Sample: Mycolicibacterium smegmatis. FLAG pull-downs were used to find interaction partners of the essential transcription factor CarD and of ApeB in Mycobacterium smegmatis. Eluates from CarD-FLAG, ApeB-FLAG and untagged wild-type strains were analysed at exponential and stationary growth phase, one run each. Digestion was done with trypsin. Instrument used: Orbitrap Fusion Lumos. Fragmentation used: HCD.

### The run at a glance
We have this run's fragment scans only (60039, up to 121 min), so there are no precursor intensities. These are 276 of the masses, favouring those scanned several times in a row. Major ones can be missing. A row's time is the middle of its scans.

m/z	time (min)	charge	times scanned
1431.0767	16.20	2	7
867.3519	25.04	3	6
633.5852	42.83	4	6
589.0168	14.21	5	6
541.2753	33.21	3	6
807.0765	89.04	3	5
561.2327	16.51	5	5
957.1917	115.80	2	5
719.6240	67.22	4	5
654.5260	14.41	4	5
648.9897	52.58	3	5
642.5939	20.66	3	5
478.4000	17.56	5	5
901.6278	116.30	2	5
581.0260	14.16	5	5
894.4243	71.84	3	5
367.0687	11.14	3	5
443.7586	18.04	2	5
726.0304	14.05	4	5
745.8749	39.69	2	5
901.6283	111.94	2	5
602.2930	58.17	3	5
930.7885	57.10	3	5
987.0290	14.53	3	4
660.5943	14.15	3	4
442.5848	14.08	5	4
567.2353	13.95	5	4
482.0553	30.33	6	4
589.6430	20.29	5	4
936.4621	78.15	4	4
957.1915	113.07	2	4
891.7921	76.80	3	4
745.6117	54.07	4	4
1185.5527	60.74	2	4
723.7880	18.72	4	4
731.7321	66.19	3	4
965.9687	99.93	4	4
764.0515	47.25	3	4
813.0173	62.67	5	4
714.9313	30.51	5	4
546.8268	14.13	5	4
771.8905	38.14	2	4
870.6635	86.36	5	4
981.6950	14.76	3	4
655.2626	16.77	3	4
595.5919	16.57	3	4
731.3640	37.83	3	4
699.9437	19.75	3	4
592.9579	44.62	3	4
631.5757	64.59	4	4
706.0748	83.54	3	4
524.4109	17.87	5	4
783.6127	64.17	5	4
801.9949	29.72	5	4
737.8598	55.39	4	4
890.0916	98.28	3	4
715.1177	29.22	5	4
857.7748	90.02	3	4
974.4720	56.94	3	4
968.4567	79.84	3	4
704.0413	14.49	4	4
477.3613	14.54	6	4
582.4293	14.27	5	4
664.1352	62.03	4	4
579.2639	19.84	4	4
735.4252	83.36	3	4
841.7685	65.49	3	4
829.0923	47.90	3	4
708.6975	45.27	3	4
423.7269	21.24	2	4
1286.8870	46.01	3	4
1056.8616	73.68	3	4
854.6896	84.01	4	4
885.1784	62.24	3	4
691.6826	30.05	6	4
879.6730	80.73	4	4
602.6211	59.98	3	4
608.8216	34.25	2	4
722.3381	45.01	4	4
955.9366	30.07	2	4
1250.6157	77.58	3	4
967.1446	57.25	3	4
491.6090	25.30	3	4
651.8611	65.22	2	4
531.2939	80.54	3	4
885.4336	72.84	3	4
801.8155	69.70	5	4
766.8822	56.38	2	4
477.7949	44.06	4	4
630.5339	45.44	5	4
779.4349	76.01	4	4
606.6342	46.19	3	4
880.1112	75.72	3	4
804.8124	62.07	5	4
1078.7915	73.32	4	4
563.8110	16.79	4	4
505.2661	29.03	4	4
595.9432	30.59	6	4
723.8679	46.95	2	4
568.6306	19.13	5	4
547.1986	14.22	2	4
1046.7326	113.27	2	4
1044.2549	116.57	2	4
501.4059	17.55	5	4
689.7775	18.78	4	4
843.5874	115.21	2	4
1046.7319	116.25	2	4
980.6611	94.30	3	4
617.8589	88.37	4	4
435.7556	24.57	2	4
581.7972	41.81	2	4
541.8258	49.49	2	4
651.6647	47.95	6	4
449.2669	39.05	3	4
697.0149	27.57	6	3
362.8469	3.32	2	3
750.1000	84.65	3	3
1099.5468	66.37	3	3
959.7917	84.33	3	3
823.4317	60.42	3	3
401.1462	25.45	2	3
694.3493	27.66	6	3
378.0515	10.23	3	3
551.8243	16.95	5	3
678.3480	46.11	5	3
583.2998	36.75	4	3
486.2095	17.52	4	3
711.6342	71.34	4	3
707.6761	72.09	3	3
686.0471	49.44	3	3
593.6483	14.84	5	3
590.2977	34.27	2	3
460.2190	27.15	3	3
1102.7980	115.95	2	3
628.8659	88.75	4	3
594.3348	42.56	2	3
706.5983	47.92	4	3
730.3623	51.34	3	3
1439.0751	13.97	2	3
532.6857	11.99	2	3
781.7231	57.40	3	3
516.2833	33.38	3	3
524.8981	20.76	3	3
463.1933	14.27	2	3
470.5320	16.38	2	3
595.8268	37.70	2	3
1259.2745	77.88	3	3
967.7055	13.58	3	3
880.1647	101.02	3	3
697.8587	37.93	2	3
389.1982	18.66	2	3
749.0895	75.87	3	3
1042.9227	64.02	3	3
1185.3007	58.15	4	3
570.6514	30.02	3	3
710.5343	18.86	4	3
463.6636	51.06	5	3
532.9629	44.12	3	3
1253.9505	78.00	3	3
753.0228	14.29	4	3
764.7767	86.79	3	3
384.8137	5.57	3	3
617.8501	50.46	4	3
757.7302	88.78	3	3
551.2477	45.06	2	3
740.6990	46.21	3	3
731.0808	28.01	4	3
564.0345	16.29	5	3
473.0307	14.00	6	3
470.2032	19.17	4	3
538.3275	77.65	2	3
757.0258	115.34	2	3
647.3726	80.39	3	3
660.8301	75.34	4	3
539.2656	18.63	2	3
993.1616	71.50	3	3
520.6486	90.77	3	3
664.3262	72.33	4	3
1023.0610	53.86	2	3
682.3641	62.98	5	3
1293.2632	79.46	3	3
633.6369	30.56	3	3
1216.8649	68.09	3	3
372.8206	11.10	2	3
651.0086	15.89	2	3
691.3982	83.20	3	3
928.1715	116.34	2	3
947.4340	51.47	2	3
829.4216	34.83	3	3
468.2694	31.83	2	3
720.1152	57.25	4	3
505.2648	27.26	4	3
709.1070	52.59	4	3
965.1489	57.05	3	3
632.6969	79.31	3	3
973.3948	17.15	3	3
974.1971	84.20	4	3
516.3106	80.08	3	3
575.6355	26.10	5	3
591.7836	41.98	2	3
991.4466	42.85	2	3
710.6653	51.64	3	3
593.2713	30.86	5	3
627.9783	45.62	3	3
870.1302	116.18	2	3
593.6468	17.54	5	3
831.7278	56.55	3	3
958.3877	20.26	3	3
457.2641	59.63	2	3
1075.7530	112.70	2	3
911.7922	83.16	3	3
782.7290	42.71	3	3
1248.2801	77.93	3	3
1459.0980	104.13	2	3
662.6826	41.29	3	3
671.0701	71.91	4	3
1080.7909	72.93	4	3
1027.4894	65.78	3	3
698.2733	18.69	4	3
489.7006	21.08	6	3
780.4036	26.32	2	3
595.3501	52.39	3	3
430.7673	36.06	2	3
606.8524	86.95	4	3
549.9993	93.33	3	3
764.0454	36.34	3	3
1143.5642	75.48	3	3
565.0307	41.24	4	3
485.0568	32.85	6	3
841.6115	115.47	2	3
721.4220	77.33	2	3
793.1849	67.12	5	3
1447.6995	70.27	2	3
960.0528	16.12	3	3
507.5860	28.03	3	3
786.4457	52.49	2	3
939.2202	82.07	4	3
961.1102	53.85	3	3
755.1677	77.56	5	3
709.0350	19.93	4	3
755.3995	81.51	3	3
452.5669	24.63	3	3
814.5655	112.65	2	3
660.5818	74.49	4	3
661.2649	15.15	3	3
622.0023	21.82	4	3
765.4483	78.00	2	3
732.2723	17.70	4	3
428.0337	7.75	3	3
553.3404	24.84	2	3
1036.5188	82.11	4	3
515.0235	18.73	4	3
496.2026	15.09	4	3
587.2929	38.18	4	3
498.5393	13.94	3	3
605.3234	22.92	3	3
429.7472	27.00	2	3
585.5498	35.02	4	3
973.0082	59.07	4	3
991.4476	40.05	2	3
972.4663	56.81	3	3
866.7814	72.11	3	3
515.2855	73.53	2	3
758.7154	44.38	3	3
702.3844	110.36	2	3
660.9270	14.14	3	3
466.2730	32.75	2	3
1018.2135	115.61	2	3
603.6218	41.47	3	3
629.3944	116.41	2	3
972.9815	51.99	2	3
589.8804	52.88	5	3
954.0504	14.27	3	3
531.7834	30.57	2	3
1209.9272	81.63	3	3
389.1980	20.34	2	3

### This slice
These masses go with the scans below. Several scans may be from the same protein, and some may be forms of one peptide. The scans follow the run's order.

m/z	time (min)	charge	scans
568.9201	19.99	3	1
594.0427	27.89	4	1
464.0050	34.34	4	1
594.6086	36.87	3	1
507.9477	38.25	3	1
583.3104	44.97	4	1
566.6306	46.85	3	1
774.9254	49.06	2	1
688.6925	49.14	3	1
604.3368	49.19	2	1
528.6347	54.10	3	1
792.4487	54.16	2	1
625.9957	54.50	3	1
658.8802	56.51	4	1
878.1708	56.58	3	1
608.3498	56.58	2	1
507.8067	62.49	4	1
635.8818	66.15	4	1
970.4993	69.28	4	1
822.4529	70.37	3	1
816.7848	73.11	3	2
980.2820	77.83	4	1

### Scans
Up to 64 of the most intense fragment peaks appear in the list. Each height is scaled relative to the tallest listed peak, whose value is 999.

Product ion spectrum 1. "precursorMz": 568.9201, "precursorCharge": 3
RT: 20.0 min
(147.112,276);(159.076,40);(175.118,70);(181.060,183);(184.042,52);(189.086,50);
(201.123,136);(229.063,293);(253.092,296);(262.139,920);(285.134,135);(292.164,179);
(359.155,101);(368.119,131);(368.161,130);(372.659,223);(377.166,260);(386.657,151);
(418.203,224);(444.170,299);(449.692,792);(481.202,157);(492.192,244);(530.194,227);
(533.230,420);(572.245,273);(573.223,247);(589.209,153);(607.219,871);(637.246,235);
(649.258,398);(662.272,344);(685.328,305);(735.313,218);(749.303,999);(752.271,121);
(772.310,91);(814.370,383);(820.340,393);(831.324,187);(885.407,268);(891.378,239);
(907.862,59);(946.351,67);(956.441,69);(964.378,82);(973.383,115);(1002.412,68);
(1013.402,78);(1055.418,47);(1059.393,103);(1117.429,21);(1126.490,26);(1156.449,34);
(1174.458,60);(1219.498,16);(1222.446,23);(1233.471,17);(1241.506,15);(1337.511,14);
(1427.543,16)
Top hit: FHSAELEAASEDNER - high, 99%
Source protein: Phosphatidylserine decarboxylase proenzyme (psd, A0QQS6)
Assigned peaks:
m/z 175.118: y1
m/z 285.134: b2
m/z 359.155: int. EAAS
m/z 418.203: y3
m/z 533.230: y4
m/z 572.245: b5
m/z 662.272: y5
m/z 685.328: b6
m/z 749.303: y6
m/z 814.370: b7
m/z 820.340: y7
m/z 885.407: b8
m/z 891.378: y8
m/z 956.441: b9
m/z 1002.412: y9-H2O

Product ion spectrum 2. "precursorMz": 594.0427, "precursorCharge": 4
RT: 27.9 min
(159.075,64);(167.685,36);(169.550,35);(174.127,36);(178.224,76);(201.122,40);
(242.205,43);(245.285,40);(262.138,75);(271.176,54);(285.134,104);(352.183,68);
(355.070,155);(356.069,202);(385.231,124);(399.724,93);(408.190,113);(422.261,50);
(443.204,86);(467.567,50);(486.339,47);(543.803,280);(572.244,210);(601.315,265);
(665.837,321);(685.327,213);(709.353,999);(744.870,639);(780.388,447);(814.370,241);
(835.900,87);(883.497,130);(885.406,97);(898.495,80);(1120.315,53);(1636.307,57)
Relative to scan 1, this peptide measures about 668.40 Da heavier. Shared peaks include scan 1's b2, b5, b6, b7 and b8.
Top hit: FHSAELEAASEDNERNSVVIR - high, 99%
Source protein: Phosphatidylserine decarboxylase proenzyme (psd, A0QQS6)
Assigned peaks:
m/z 159.075: int. SA
m/z 271.176: y2-NH3
m/z 285.134: b2
m/z 422.261: y7++
m/z 443.204: b4
m/z 486.339: y4
m/z 543.803: y9++
m/z 572.244: b5
m/z 601.315: y10++
m/z 665.837: y11++
m/z 685.327: b6
m/z 709.353: y12++
m/z 744.870: y13++
m/z 780.388: y14++
m/z 814.370: b7
m/z 835.900: y15-H2O++
m/z 885.406: b8

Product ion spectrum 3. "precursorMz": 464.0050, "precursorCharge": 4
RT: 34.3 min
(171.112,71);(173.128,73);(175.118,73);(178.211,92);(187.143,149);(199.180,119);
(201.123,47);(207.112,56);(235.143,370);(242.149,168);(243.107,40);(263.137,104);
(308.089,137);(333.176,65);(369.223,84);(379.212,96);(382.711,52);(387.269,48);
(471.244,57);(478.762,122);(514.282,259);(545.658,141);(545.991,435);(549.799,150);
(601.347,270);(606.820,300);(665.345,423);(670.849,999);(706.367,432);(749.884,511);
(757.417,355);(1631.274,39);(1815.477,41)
Top hit: AGLISAGANAAFFRHPPR - high, 99%
Source protein: Phosphatidylserine decarboxylase proenzyme (psd, A0QQS6)
Assigned peaks:
m/z 171.112: int. GL
m/z 173.128: int. IS-CO
m/z 175.118: y1
m/z 201.123: int. IS
m/z 242.149: b3
m/z 243.107: int. GAN
m/z 369.223: y3
m/z 471.244: y13+++
m/z 478.762: y7++
m/z 514.282: y8++
m/z 549.799: y9++
m/z 606.820: y10++
m/z 670.849: y12++
m/z 706.367: y13++
m/z 749.884: y14++

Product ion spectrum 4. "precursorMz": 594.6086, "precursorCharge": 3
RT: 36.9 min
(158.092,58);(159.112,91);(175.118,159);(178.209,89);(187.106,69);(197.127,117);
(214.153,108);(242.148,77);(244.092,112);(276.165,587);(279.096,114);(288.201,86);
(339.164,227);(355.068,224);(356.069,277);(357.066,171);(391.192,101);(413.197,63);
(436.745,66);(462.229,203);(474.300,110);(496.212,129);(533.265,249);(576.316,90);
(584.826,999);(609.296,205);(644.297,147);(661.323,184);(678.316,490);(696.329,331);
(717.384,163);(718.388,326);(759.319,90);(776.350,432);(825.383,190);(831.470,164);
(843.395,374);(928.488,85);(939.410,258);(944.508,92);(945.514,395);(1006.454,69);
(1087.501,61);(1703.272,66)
Top hit: HSGVDLSFYDQAADTR - high, 99%
Source protein: Glycine--tRNA ligase (glyS, A0R0R9)
Assigned peaks:
m/z 158.092: y1-NH3
m/z 175.118: y1
m/z 244.092: int. DQ
m/z 276.165: y2
m/z 279.096: int. YD
m/z 391.192: y3
m/z 413.197: b8-H2O++
m/z 462.229: y4
m/z 496.212: b5
m/z 533.265: y5
m/z 609.296: b6
m/z 644.297: y6-NH3
m/z 661.323: y6
m/z 678.316: b7-H2O
m/z 696.329: b7
m/z 759.319: y7-NH3
m/z 776.350: y7
m/z 825.383: b8-H2O
m/z 843.395: b8
m/z 939.410: y8
m/z 1006.454: b9

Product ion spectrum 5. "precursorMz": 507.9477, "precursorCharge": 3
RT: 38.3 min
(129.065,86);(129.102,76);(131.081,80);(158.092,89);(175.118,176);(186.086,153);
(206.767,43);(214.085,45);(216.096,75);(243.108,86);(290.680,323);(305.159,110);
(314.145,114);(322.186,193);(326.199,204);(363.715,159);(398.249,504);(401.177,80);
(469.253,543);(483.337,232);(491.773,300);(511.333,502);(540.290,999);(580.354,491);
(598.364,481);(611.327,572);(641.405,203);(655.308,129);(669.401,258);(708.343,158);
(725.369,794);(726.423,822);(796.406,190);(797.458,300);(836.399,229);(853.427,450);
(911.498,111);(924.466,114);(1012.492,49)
Top hit: RAGLISAGANAAFFR - high, 99%
Source protein: Phosphatidylserine decarboxylase proenzyme (psd, A0QQS6)
Assigned peaks:
m/z 129.065: int. AG
m/z 158.092: y1-NH3
m/z 175.118: y1
m/z 186.086: int. AN
m/z 216.096: int. SAG
m/z 243.108: int. GAN
m/z 290.680: b6-H2O++
m/z 305.159: y2-NH3
m/z 314.145: int. AGAN
m/z 322.186: y2
m/z 326.199: b7-H2O++
m/z 363.715: b8++
m/z 398.249: b4
m/z 469.253: y3
m/z 483.337: a5
m/z 491.773: b11++
m/z 511.333: b5
m/z 540.290: y4
m/z 580.354: b6-H2O
m/z 598.364: b6
m/z 611.327: y5
m/z 641.405: a7
m/z 669.401: b7
m/z 708.343: y6-NH3
m/z 725.369: y6
m/z 726.423: b8
m/z 796.406: y7
m/z 797.458: b9
m/z 836.399: y8-NH3
m/z 853.427: y8
m/z 911.498: b10
m/z 924.466: y9

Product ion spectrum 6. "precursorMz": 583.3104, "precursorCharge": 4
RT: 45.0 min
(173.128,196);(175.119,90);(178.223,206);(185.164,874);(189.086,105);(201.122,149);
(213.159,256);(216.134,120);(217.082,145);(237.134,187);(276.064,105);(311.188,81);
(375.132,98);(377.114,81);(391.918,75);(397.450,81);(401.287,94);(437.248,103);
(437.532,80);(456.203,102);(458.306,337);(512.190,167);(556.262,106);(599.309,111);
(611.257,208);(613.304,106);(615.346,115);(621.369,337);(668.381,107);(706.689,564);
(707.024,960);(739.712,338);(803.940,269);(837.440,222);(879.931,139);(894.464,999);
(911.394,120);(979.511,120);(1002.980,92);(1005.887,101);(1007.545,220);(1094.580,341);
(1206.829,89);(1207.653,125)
Top hit: IVC(cam)DVHVGDKLSIGDTYGLIR - high, 99%
Source protein: Phosphatidylserine decarboxylase proenzyme (psd, A0QQS6)
Assigned peaks:
m/z 173.128: int. LS-CO
m/z 175.119: y1
m/z 185.164: a2
m/z 189.086: int. DT-CO
m/z 201.122: int. LS
m/z 213.159: b2
m/z 217.082: int. DT
m/z 237.134: int. VH
m/z 276.064: int. C(cam)D
m/z 311.188: y5++
m/z 375.132: int. VC(cam)D
m/z 401.287: y3
m/z 458.306: y4
m/z 512.190: int. C(cam)DVH
m/z 621.369: y5
m/z 668.381: y12++
m/z 706.689: y19+++
m/z 707.024: y19+++ M+1
m/z 739.712: y20+++
m/z 803.940: y15++
m/z 837.440: y7
m/z 894.464: y8
m/z 979.511: y18++
m/z 1007.545: y9
m/z 1094.580: y10
m/z 1207.653: y11

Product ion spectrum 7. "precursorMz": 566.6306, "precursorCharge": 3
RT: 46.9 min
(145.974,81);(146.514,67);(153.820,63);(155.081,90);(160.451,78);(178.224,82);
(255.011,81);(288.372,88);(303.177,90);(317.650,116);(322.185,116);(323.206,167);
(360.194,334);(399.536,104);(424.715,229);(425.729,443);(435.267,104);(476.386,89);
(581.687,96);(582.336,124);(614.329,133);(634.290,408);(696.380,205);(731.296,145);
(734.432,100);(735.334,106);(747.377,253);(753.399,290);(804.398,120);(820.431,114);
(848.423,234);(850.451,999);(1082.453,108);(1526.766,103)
Top hit: SFRNEITPGNFIFR - high, 99%
Source protein: Glycine--tRNA ligase (glyS, A0R0R9)
Assigned peaks:
m/z 155.081: int. PG
m/z 317.650: b5++
m/z 322.185: y2
m/z 424.715: b7++
m/z 425.729: y7++
m/z 435.267: y3
m/z 582.336: y4
m/z 634.290: b5
m/z 696.380: y5
m/z 747.377: b6
m/z 753.399: y6
m/z 820.431: a7
m/z 848.423: b7
m/z 850.451: y7

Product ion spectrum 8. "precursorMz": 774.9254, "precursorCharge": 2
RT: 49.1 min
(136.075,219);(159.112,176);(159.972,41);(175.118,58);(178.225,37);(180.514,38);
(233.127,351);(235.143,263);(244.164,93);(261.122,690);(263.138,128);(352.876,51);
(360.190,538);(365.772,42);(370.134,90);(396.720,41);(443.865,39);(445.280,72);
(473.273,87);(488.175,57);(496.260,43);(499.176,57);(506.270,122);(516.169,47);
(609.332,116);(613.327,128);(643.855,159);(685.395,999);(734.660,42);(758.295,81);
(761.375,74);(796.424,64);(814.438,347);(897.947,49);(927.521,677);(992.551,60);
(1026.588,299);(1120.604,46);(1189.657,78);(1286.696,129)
Top hit: YVPYVIEPAAGLTR - high, 99%
Source protein: Glycine--tRNA ligase (glyS, A0R0R9)
Assigned peaks:
m/z 136.075: imm. Y
m/z 175.118: y1
m/z 233.127: int. PY-CO
m/z 235.143: a2
m/z 261.122: int. PY
m/z 263.138: b2
m/z 360.190: b3
m/z 473.273: int. PYVI
m/z 643.855: y12++
m/z 685.395: y7
m/z 796.424: y8-H2O
m/z 814.438: y8
m/z 927.521: y9
m/z 1026.588: y10
m/z 1189.657: y11
m/z 1286.696: y12

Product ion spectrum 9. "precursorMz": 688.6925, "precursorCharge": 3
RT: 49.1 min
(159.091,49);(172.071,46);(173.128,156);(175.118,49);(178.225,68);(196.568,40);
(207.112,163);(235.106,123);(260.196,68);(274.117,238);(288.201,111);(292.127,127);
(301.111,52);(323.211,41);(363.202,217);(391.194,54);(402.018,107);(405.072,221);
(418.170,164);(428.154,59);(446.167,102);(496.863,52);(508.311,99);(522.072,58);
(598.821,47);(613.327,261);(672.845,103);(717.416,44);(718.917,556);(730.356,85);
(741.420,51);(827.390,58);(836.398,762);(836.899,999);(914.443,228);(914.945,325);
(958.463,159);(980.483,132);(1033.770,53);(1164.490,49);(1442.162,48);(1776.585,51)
Top hit: not identified

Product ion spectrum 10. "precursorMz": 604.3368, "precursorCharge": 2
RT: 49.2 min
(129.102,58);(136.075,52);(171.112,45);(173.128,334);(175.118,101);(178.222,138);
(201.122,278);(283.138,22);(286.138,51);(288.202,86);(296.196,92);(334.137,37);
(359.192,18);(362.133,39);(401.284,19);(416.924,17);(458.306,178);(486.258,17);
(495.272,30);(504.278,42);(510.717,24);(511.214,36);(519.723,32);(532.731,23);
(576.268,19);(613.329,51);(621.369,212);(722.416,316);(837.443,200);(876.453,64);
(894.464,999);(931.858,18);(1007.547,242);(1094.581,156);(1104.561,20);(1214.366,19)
Against scan 6, the neutral mass is about 1122.55 Da lighter. Shared peaks include that scan's y1, y3, y4, y5, y7, y8, y9 and y10.
Top hit: LSIGDTYGLIR - high, 99%
Source protein: Phosphatidylserine decarboxylase proenzyme (psd, A0QQS6)
Assigned peaks:
m/z 136.075: imm. Y
m/z 171.112: int. IG
m/z 173.128: a2
m/z 175.118: y1
m/z 201.122: b2
m/z 286.138: int. IGD
m/z 288.202: y2
m/z 296.196: b3-H2O
m/z 401.284: y3
m/z 458.306: y4
m/z 486.258: b5
m/z 495.272: y9-H2O++
m/z 504.278: y9++
m/z 621.369: y5
m/z 722.416: y6
m/z 837.443: y7
m/z 876.453: y8-H2O
m/z 894.464: y8
m/z 1007.547: y9
m/z 1094.581: y10

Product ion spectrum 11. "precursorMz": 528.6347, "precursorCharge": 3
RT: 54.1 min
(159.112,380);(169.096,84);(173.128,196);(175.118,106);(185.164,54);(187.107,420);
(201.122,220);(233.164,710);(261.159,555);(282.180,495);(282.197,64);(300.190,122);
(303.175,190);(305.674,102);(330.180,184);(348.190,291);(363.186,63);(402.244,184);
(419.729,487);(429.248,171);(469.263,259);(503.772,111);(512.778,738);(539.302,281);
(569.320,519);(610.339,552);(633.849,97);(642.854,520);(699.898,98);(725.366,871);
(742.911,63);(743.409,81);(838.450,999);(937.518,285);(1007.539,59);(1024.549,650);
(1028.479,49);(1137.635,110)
Top hit: VSIFLSVLDAHVQR - high, 99%
Source protein: Phosphatidylserine decarboxylase proenzyme (psd, A0QQS6)
Assigned peaks:
m/z 159.112: a2
m/z 169.096: b2-H2O
m/z 173.128: int. SI-CO
m/z 175.118: y1
m/z 187.107: b2
m/z 201.122: int. SI
m/z 233.164: int. IF-CO
m/z 261.159: int. IF
m/z 282.180: b3-H2O
m/z 300.190: b3
m/z 303.175: y2
m/z 305.674: y5++
m/z 330.180: int. SIF-H2O
m/z 348.190: int. SIF
m/z 363.186: y6++
m/z 402.244: y3
m/z 419.729: y7++
m/z 429.248: b4-H2O
m/z 469.263: y8++
m/z 503.772: y9-H2O++
m/z 512.778: y9++
m/z 539.302: y4
m/z 569.320: y10++
m/z 610.339: y5
m/z 633.849: y11-H2O++
m/z 642.854: y11++
m/z 725.366: y6
m/z 742.911: y13++
m/z 743.409: y13++ M+1
m/z 838.450: y7
m/z 937.518: y8
m/z 1024.549: y9
m/z 1137.635: y10

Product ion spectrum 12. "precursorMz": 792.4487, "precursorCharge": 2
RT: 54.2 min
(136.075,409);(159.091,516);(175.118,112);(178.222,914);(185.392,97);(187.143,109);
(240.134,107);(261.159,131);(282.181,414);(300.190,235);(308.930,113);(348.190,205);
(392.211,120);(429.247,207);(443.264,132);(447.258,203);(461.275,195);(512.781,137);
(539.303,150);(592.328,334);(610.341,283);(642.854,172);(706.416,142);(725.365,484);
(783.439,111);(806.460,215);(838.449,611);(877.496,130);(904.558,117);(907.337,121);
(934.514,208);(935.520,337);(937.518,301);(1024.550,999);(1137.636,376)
Same neutral mass as scan 11, at another charge and at about the same time. The peaks in common include scan 11's y5, y6, y7, y8, y9, y9++, y10 and y11++.
Top hit: VSIFLSVLDAHVQR - high, 99%
Source protein: Phosphatidylserine decarboxylase proenzyme (psd, A0QQS6)
Assigned peaks:
m/z 175.118: y1
m/z 261.159: int. IF
m/z 282.181: b3-H2O
m/z 300.190: b3
m/z 348.190: int. SIF
m/z 429.247: b4-H2O
m/z 447.258: b4
m/z 461.275: int. SIFL
m/z 512.781: y9++
m/z 539.303: y4
m/z 610.341: y5
m/z 642.854: y11++
m/z 725.365: y6
m/z 783.439: p-H2O++
m/z 838.449: y7
m/z 937.518: y8
m/z 1024.550: y9
m/z 1137.636: y10

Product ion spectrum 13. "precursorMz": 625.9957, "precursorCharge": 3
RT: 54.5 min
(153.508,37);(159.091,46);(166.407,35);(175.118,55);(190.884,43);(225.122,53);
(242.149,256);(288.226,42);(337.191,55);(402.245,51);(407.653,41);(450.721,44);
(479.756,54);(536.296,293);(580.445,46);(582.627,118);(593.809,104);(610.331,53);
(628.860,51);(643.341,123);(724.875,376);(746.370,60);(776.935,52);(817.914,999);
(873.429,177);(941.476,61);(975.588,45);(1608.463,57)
Top hit: LQWYVDLGIDRDNLR - high, 99%
Source protein: Glycine--tRNA ligase (glyS, A0R0R9)
Assigned peaks:
m/z 159.091: imm. W
m/z 175.118: y1
m/z 225.122: b2-NH3
m/z 242.149: b2
m/z 337.191: y5++
m/z 402.245: y3
m/z 479.756: y8++
m/z 536.296: y9++
m/z 593.809: y10++
m/z 643.341: y11++
m/z 724.875: y12++
m/z 817.914: y13++
m/z 873.429: y14-NH3++
m/z 941.476: y8-NH3

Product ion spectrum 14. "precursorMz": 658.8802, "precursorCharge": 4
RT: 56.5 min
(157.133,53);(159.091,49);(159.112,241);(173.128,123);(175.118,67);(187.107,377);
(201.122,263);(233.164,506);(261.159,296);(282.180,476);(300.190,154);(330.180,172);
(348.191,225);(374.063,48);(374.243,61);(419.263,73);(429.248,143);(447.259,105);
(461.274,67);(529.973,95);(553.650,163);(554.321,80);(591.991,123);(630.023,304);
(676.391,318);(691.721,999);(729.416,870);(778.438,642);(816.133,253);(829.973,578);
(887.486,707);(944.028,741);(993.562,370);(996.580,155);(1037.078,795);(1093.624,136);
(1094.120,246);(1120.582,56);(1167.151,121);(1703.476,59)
Against scan 12, this peptide measures about 1048.61 Da heavier. Recurring here: scan 12's b3, b4 and y1. Shifted by that mass, divided by the ion's charge: that scan's y9++ to 1037.078 (y20++ here), y11++ to 1167.151 (y22++ here).
Top hit: VSIFLSVLDAHVQRAPIGGEVVAVR - high, 99%
Source protein: Phosphatidylserine decarboxylase proenzyme (psd, A0QQS6)
Assigned peaks:
m/z 159.112: a2
m/z 173.128: int. SI-CO
m/z 175.118: y1
m/z 187.107: b2
m/z 201.122: int. SI
m/z 233.164: int. IF-CO
m/z 261.159: int. IF
m/z 282.180: b3-H2O
m/z 300.190: b3
m/z 330.180: int. SIF-H2O
m/z 348.191: int. SIF
m/z 374.243: int. IFL
m/z 419.263: a4
m/z 429.248: b4-H2O
m/z 447.259: b4
m/z 461.274: int. SIFL
m/z 529.973: y15+++
m/z 553.650: y16+++
m/z 591.991: y17+++
m/z 676.391: y13++
m/z 691.721: y20+++
m/z 729.416: y7
m/z 778.438: y22+++
m/z 816.133: y23+++
m/z 829.973: y16++
m/z 887.486: y17++
m/z 944.028: y18++
m/z 993.562: y19++
m/z 996.580: y10
m/z 1037.078: y20++
m/z 1093.624: y21++
m/z 1094.120: y21++ M+1
m/z 1167.151: y22++

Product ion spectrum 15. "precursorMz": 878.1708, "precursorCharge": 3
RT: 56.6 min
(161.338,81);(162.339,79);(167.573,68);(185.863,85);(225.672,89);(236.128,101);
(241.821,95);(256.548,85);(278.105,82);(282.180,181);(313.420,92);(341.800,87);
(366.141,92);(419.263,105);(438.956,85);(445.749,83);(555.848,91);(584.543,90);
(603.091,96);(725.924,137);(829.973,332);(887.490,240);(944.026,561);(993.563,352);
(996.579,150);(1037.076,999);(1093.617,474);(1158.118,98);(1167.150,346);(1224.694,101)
Same neutral mass as scan 14, at another charge and at about the same time. Recurring here: that scan's y10, y16++, y17++, y18++, y19++, y20++, y21++ and y22++.
Top hit: VSIFLSVLDAHVQRAPIGGEVVAVR - fairly high, 90%
Source protein: Phosphatidylserine decarboxylase proenzyme (psd, A0QQS6)
Assigned peaks:
m/z 282.180: b3-H2O
m/z 725.924: y14++
m/z 829.973: y16++
m/z 887.490: y17++
m/z 944.026: y18++
m/z 993.563: y19++
m/z 996.579: y10
m/z 1037.076: y20++
m/z 1093.617: y21++
m/z 1167.150: y22++

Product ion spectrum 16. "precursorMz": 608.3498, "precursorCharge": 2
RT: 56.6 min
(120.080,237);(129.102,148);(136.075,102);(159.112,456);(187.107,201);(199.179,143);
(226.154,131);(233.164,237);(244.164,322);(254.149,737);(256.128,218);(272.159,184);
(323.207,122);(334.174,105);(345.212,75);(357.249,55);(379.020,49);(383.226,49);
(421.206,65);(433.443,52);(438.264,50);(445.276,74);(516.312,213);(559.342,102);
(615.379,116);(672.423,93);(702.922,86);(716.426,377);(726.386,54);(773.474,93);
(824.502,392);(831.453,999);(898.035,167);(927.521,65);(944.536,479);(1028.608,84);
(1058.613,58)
Top hit: ASIIDTVANLAK - high, 99%
Source protein: Glycine--tRNA ligase (glyS, A0R0R9)
Assigned peaks:
m/z 129.102: y1-H2O
m/z 244.164: a3
m/z 254.149: b3-H2O
m/z 272.159: b3
m/z 445.276: y4
m/z 516.312: y5
m/z 615.379: y6
m/z 716.426: y7
m/z 831.453: y8
m/z 944.536: y9

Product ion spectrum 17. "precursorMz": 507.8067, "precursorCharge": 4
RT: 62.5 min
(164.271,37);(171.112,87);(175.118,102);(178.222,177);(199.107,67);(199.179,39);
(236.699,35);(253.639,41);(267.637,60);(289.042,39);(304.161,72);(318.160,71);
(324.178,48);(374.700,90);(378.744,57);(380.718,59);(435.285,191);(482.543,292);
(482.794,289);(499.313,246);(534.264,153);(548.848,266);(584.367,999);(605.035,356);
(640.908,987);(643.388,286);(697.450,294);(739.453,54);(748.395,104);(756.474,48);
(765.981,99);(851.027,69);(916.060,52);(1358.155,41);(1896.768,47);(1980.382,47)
Top hit: TPEGLHIIAVQIAGLIARR - high, 99%
Source protein: Phosphatidylserine decarboxylase proenzyme (psd, A0QQS6)
Assigned peaks:
m/z 171.112: a2
m/z 175.118: y1
m/z 199.107: b2
m/z 318.160: b6++
m/z 374.700: b7++
m/z 378.744: y7++
m/z 435.285: y8++
m/z 482.543: y18++++
m/z 482.794: y18++++ M+1
m/z 499.313: y9++
m/z 534.264: int. PEGLH
m/z 548.848: y10++
m/z 584.367: y11++
m/z 640.908: y12++
m/z 697.450: y13++
m/z 739.453: y7-NH3
m/z 748.395: b7
m/z 756.474: y7
m/z 765.981: y14++
m/z 851.027: y16++

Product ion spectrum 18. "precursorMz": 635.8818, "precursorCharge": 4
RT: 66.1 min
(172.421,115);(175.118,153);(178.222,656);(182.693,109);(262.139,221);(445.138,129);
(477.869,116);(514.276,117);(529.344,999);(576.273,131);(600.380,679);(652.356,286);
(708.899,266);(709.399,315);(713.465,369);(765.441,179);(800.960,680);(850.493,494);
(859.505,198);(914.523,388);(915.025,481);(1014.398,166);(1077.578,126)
Top hit: NSVVIRTPEGLHIIAVQIAGLIAR - fairly high, 90%
Source protein: Phosphatidylserine decarboxylase proenzyme (psd, A0QQS6)
Assigned peaks:
m/z 175.118: y1
m/z 529.344: y5
m/z 600.380: y6
m/z 652.356: b12++
m/z 708.899: b13++
m/z 709.399: b13++ M+1
m/z 713.465: y7
m/z 765.441: b14++
m/z 800.960: b15++
m/z 850.493: b16++
m/z 914.523: b17++
m/z 915.025: b17++ M+1

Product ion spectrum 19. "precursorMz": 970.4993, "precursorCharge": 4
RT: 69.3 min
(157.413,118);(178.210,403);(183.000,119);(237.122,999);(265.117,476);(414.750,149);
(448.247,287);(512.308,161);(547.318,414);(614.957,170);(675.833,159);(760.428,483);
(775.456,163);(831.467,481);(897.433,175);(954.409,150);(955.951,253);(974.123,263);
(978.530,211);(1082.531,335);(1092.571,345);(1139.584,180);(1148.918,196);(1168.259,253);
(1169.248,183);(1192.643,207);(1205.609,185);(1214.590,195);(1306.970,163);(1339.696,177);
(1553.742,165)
Top hit: TYLGPIESEDGLHYLRPETAQGIFVNFANVVTTAR - fairly high, 90%
Source protein: Glycine--tRNA ligase (glyS, A0R0R9)
Assigned peaks:
m/z 237.122: a2
m/z 265.117: b2
m/z 448.247: y4
m/z 547.318: y5
m/z 760.428: y7
m/z 831.467: y8
m/z 978.530: y9
m/z 1092.571: y10
m/z 1148.918: y31+++
m/z 1205.609: y33+++
m/z 1214.590: b22++

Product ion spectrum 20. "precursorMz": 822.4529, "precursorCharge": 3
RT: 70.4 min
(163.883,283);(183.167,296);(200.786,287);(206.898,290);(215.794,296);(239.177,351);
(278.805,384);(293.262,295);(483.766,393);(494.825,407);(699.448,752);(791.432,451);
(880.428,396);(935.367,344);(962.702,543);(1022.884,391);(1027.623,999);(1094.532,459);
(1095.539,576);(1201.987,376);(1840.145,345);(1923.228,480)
Top hit: SSIPPM(ox)HSAGLPFVGASLAVALLGR isolated at M+1 - low, 50%
Source protein: Phosphatidylserine decarboxylase proenzyme (psd, A0QQS6), if the peptide is right
Assigned peaks:
m/z 699.448: y7
m/z 1027.623: y11
m/z 1094.532: b11
m/z 1095.539: b11 M+1

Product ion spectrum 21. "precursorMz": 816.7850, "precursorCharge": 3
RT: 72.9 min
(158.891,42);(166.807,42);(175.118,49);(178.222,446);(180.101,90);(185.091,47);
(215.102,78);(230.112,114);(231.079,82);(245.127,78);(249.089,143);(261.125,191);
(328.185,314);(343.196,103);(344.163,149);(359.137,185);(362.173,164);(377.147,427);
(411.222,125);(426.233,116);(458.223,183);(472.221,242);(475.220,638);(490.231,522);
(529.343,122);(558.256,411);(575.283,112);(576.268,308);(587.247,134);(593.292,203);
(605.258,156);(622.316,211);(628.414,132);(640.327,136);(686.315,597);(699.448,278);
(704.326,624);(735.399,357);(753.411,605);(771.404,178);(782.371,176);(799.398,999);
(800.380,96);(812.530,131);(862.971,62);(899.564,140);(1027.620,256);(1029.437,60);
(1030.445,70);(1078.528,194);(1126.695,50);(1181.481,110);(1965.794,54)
Top hit: SSIPPMHSAGLPFVGASLAVALLGR - fairly high, 90%
Source protein: Phosphatidylserine decarboxylase proenzyme (psd, A0QQS6)
Assigned peaks:
m/z 175.118: y1
m/z 529.343: y5
m/z 628.414: y6
m/z 699.448: y7
m/z 812.530: y8
m/z 899.564: y9
m/z 1027.620: y11
m/z 1078.528: b11
m/z 1126.695: y12

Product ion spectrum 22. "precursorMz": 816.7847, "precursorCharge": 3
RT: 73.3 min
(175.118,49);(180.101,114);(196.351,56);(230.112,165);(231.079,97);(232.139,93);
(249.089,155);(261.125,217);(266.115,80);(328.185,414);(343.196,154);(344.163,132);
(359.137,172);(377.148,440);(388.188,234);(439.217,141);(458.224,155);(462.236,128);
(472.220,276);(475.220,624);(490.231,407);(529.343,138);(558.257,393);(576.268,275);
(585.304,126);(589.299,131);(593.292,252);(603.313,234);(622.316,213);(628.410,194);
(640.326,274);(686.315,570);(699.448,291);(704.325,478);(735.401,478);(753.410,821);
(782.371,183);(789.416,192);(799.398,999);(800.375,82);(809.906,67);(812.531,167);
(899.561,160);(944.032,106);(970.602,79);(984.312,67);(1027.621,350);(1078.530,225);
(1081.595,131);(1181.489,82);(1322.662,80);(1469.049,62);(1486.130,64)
Same precursor as scan 21 and at about the same time. The peaks in common include that scan's b11, y1, y5, y6, y7, y8, y9 and y11.
Top hit: SSIPPMHSAGLPFVGASLAVALLGR - fairly high, 90%
Source protein: Phosphatidylserine decarboxylase proenzyme (psd, A0QQS6)
Assigned peaks:
m/z 175.118: y1
m/z 232.139: y2
m/z 529.343: y5
m/z 628.410: y6
m/z 699.448: y7
m/z 809.906: b17-H2O++
m/z 812.531: y8
m/z 899.561: y9
m/z 970.602: y10
m/z 1027.621: y11
m/z 1078.530: b11

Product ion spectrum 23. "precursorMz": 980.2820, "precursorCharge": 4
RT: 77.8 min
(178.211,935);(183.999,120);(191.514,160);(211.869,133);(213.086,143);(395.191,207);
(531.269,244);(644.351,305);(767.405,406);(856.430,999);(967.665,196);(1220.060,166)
Top hit: VPPTRPGVVVAPADGLIC(cam)LLGEATPPAELGLPDIPMQR isolated at M+1 - low, 60%
Source protein: Phosphatidylserine decarboxylase proenzyme (psd, A0QQS6), if the peptide is right
Assigned peaks:
m/z 213.086: int. PD
m/z 395.191: int. PPAE
m/z 531.269: y4
m/z 644.351: y5
m/z 767.405: y14++
m/z 856.430: y7

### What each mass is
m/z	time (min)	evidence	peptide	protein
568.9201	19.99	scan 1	FHSAELEAASEDNER	psd
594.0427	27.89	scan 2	FHSAELEAASEDNERNSVVIR	psd
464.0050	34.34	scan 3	AGLISAGANAAFFRHPPR	psd
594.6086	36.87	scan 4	HSGVDLSFYDQAADTR	glyS
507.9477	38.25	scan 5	RAGLISAGANAAFFR	psd
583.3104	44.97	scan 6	IVC(cam)DVHVGDKLSIGDTYGLIR	psd
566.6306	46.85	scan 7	SFRNEITPGNFIFR	glyS
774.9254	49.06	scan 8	YVPYVIEPAAGLTR	glyS
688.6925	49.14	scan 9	no label	-
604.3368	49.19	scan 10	LSIGDTYGLIR	psd
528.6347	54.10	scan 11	VSIFLSVLDAHVQR	psd
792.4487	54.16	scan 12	VSIFLSVLDAHVQR	psd
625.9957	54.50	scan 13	LQWYVDLGIDRDNLR	glyS
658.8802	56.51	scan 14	VSIFLSVLDAHVQRAPIGGEVVAVR	psd
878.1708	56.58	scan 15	VSIFLSVLDAHVQRAPIGGEVVAVR	psd
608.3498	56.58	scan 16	ASIIDTVANLAK	glyS
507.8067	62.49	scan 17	TPEGLHIIAVQIAGLIARR	psd
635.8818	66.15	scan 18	NSVVIRTPEGLHIIAVQIAGLIAR	psd
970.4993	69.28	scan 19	TYLGPIESEDGLHYLRPETAQGIFVNFANVVTTAR	glyS
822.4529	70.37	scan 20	SSIPPM(ox)HSAGLPFVGASLAVALLGR isolated at M+1 (uncertain)	psd, if the peptide is right
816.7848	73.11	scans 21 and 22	SSIPPMHSAGLPFVGASLAVALLGR	psd
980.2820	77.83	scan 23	VPPTRPGVVVAPADGLIC(cam)LLGEATPPAELGLPDIPMQR isolated at M+1 (uncertain)	psd, if the peptide is right

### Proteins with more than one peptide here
- Scans 1, 2, 3, 5, 6, 10, 11, 12, 14, 15, 17, 18, 21 and 22: 11 peptides of Phosphatidylserine decarboxylase proenzyme (psd, A0QQS6). These scans cover residues 20-44, 51-69, 108-132 and 138-198 of its 232 residues. Scans 20 and 23 may belong here too.
- Scans 4, 7, 8, 13, 16 and 19: 6 peptides of Glycine--tRNA ligase (glyS, A0R0R9). These scans cover residues 2-13, 146-180, 193-206, 236-250 and 300-329 of its 461 residues.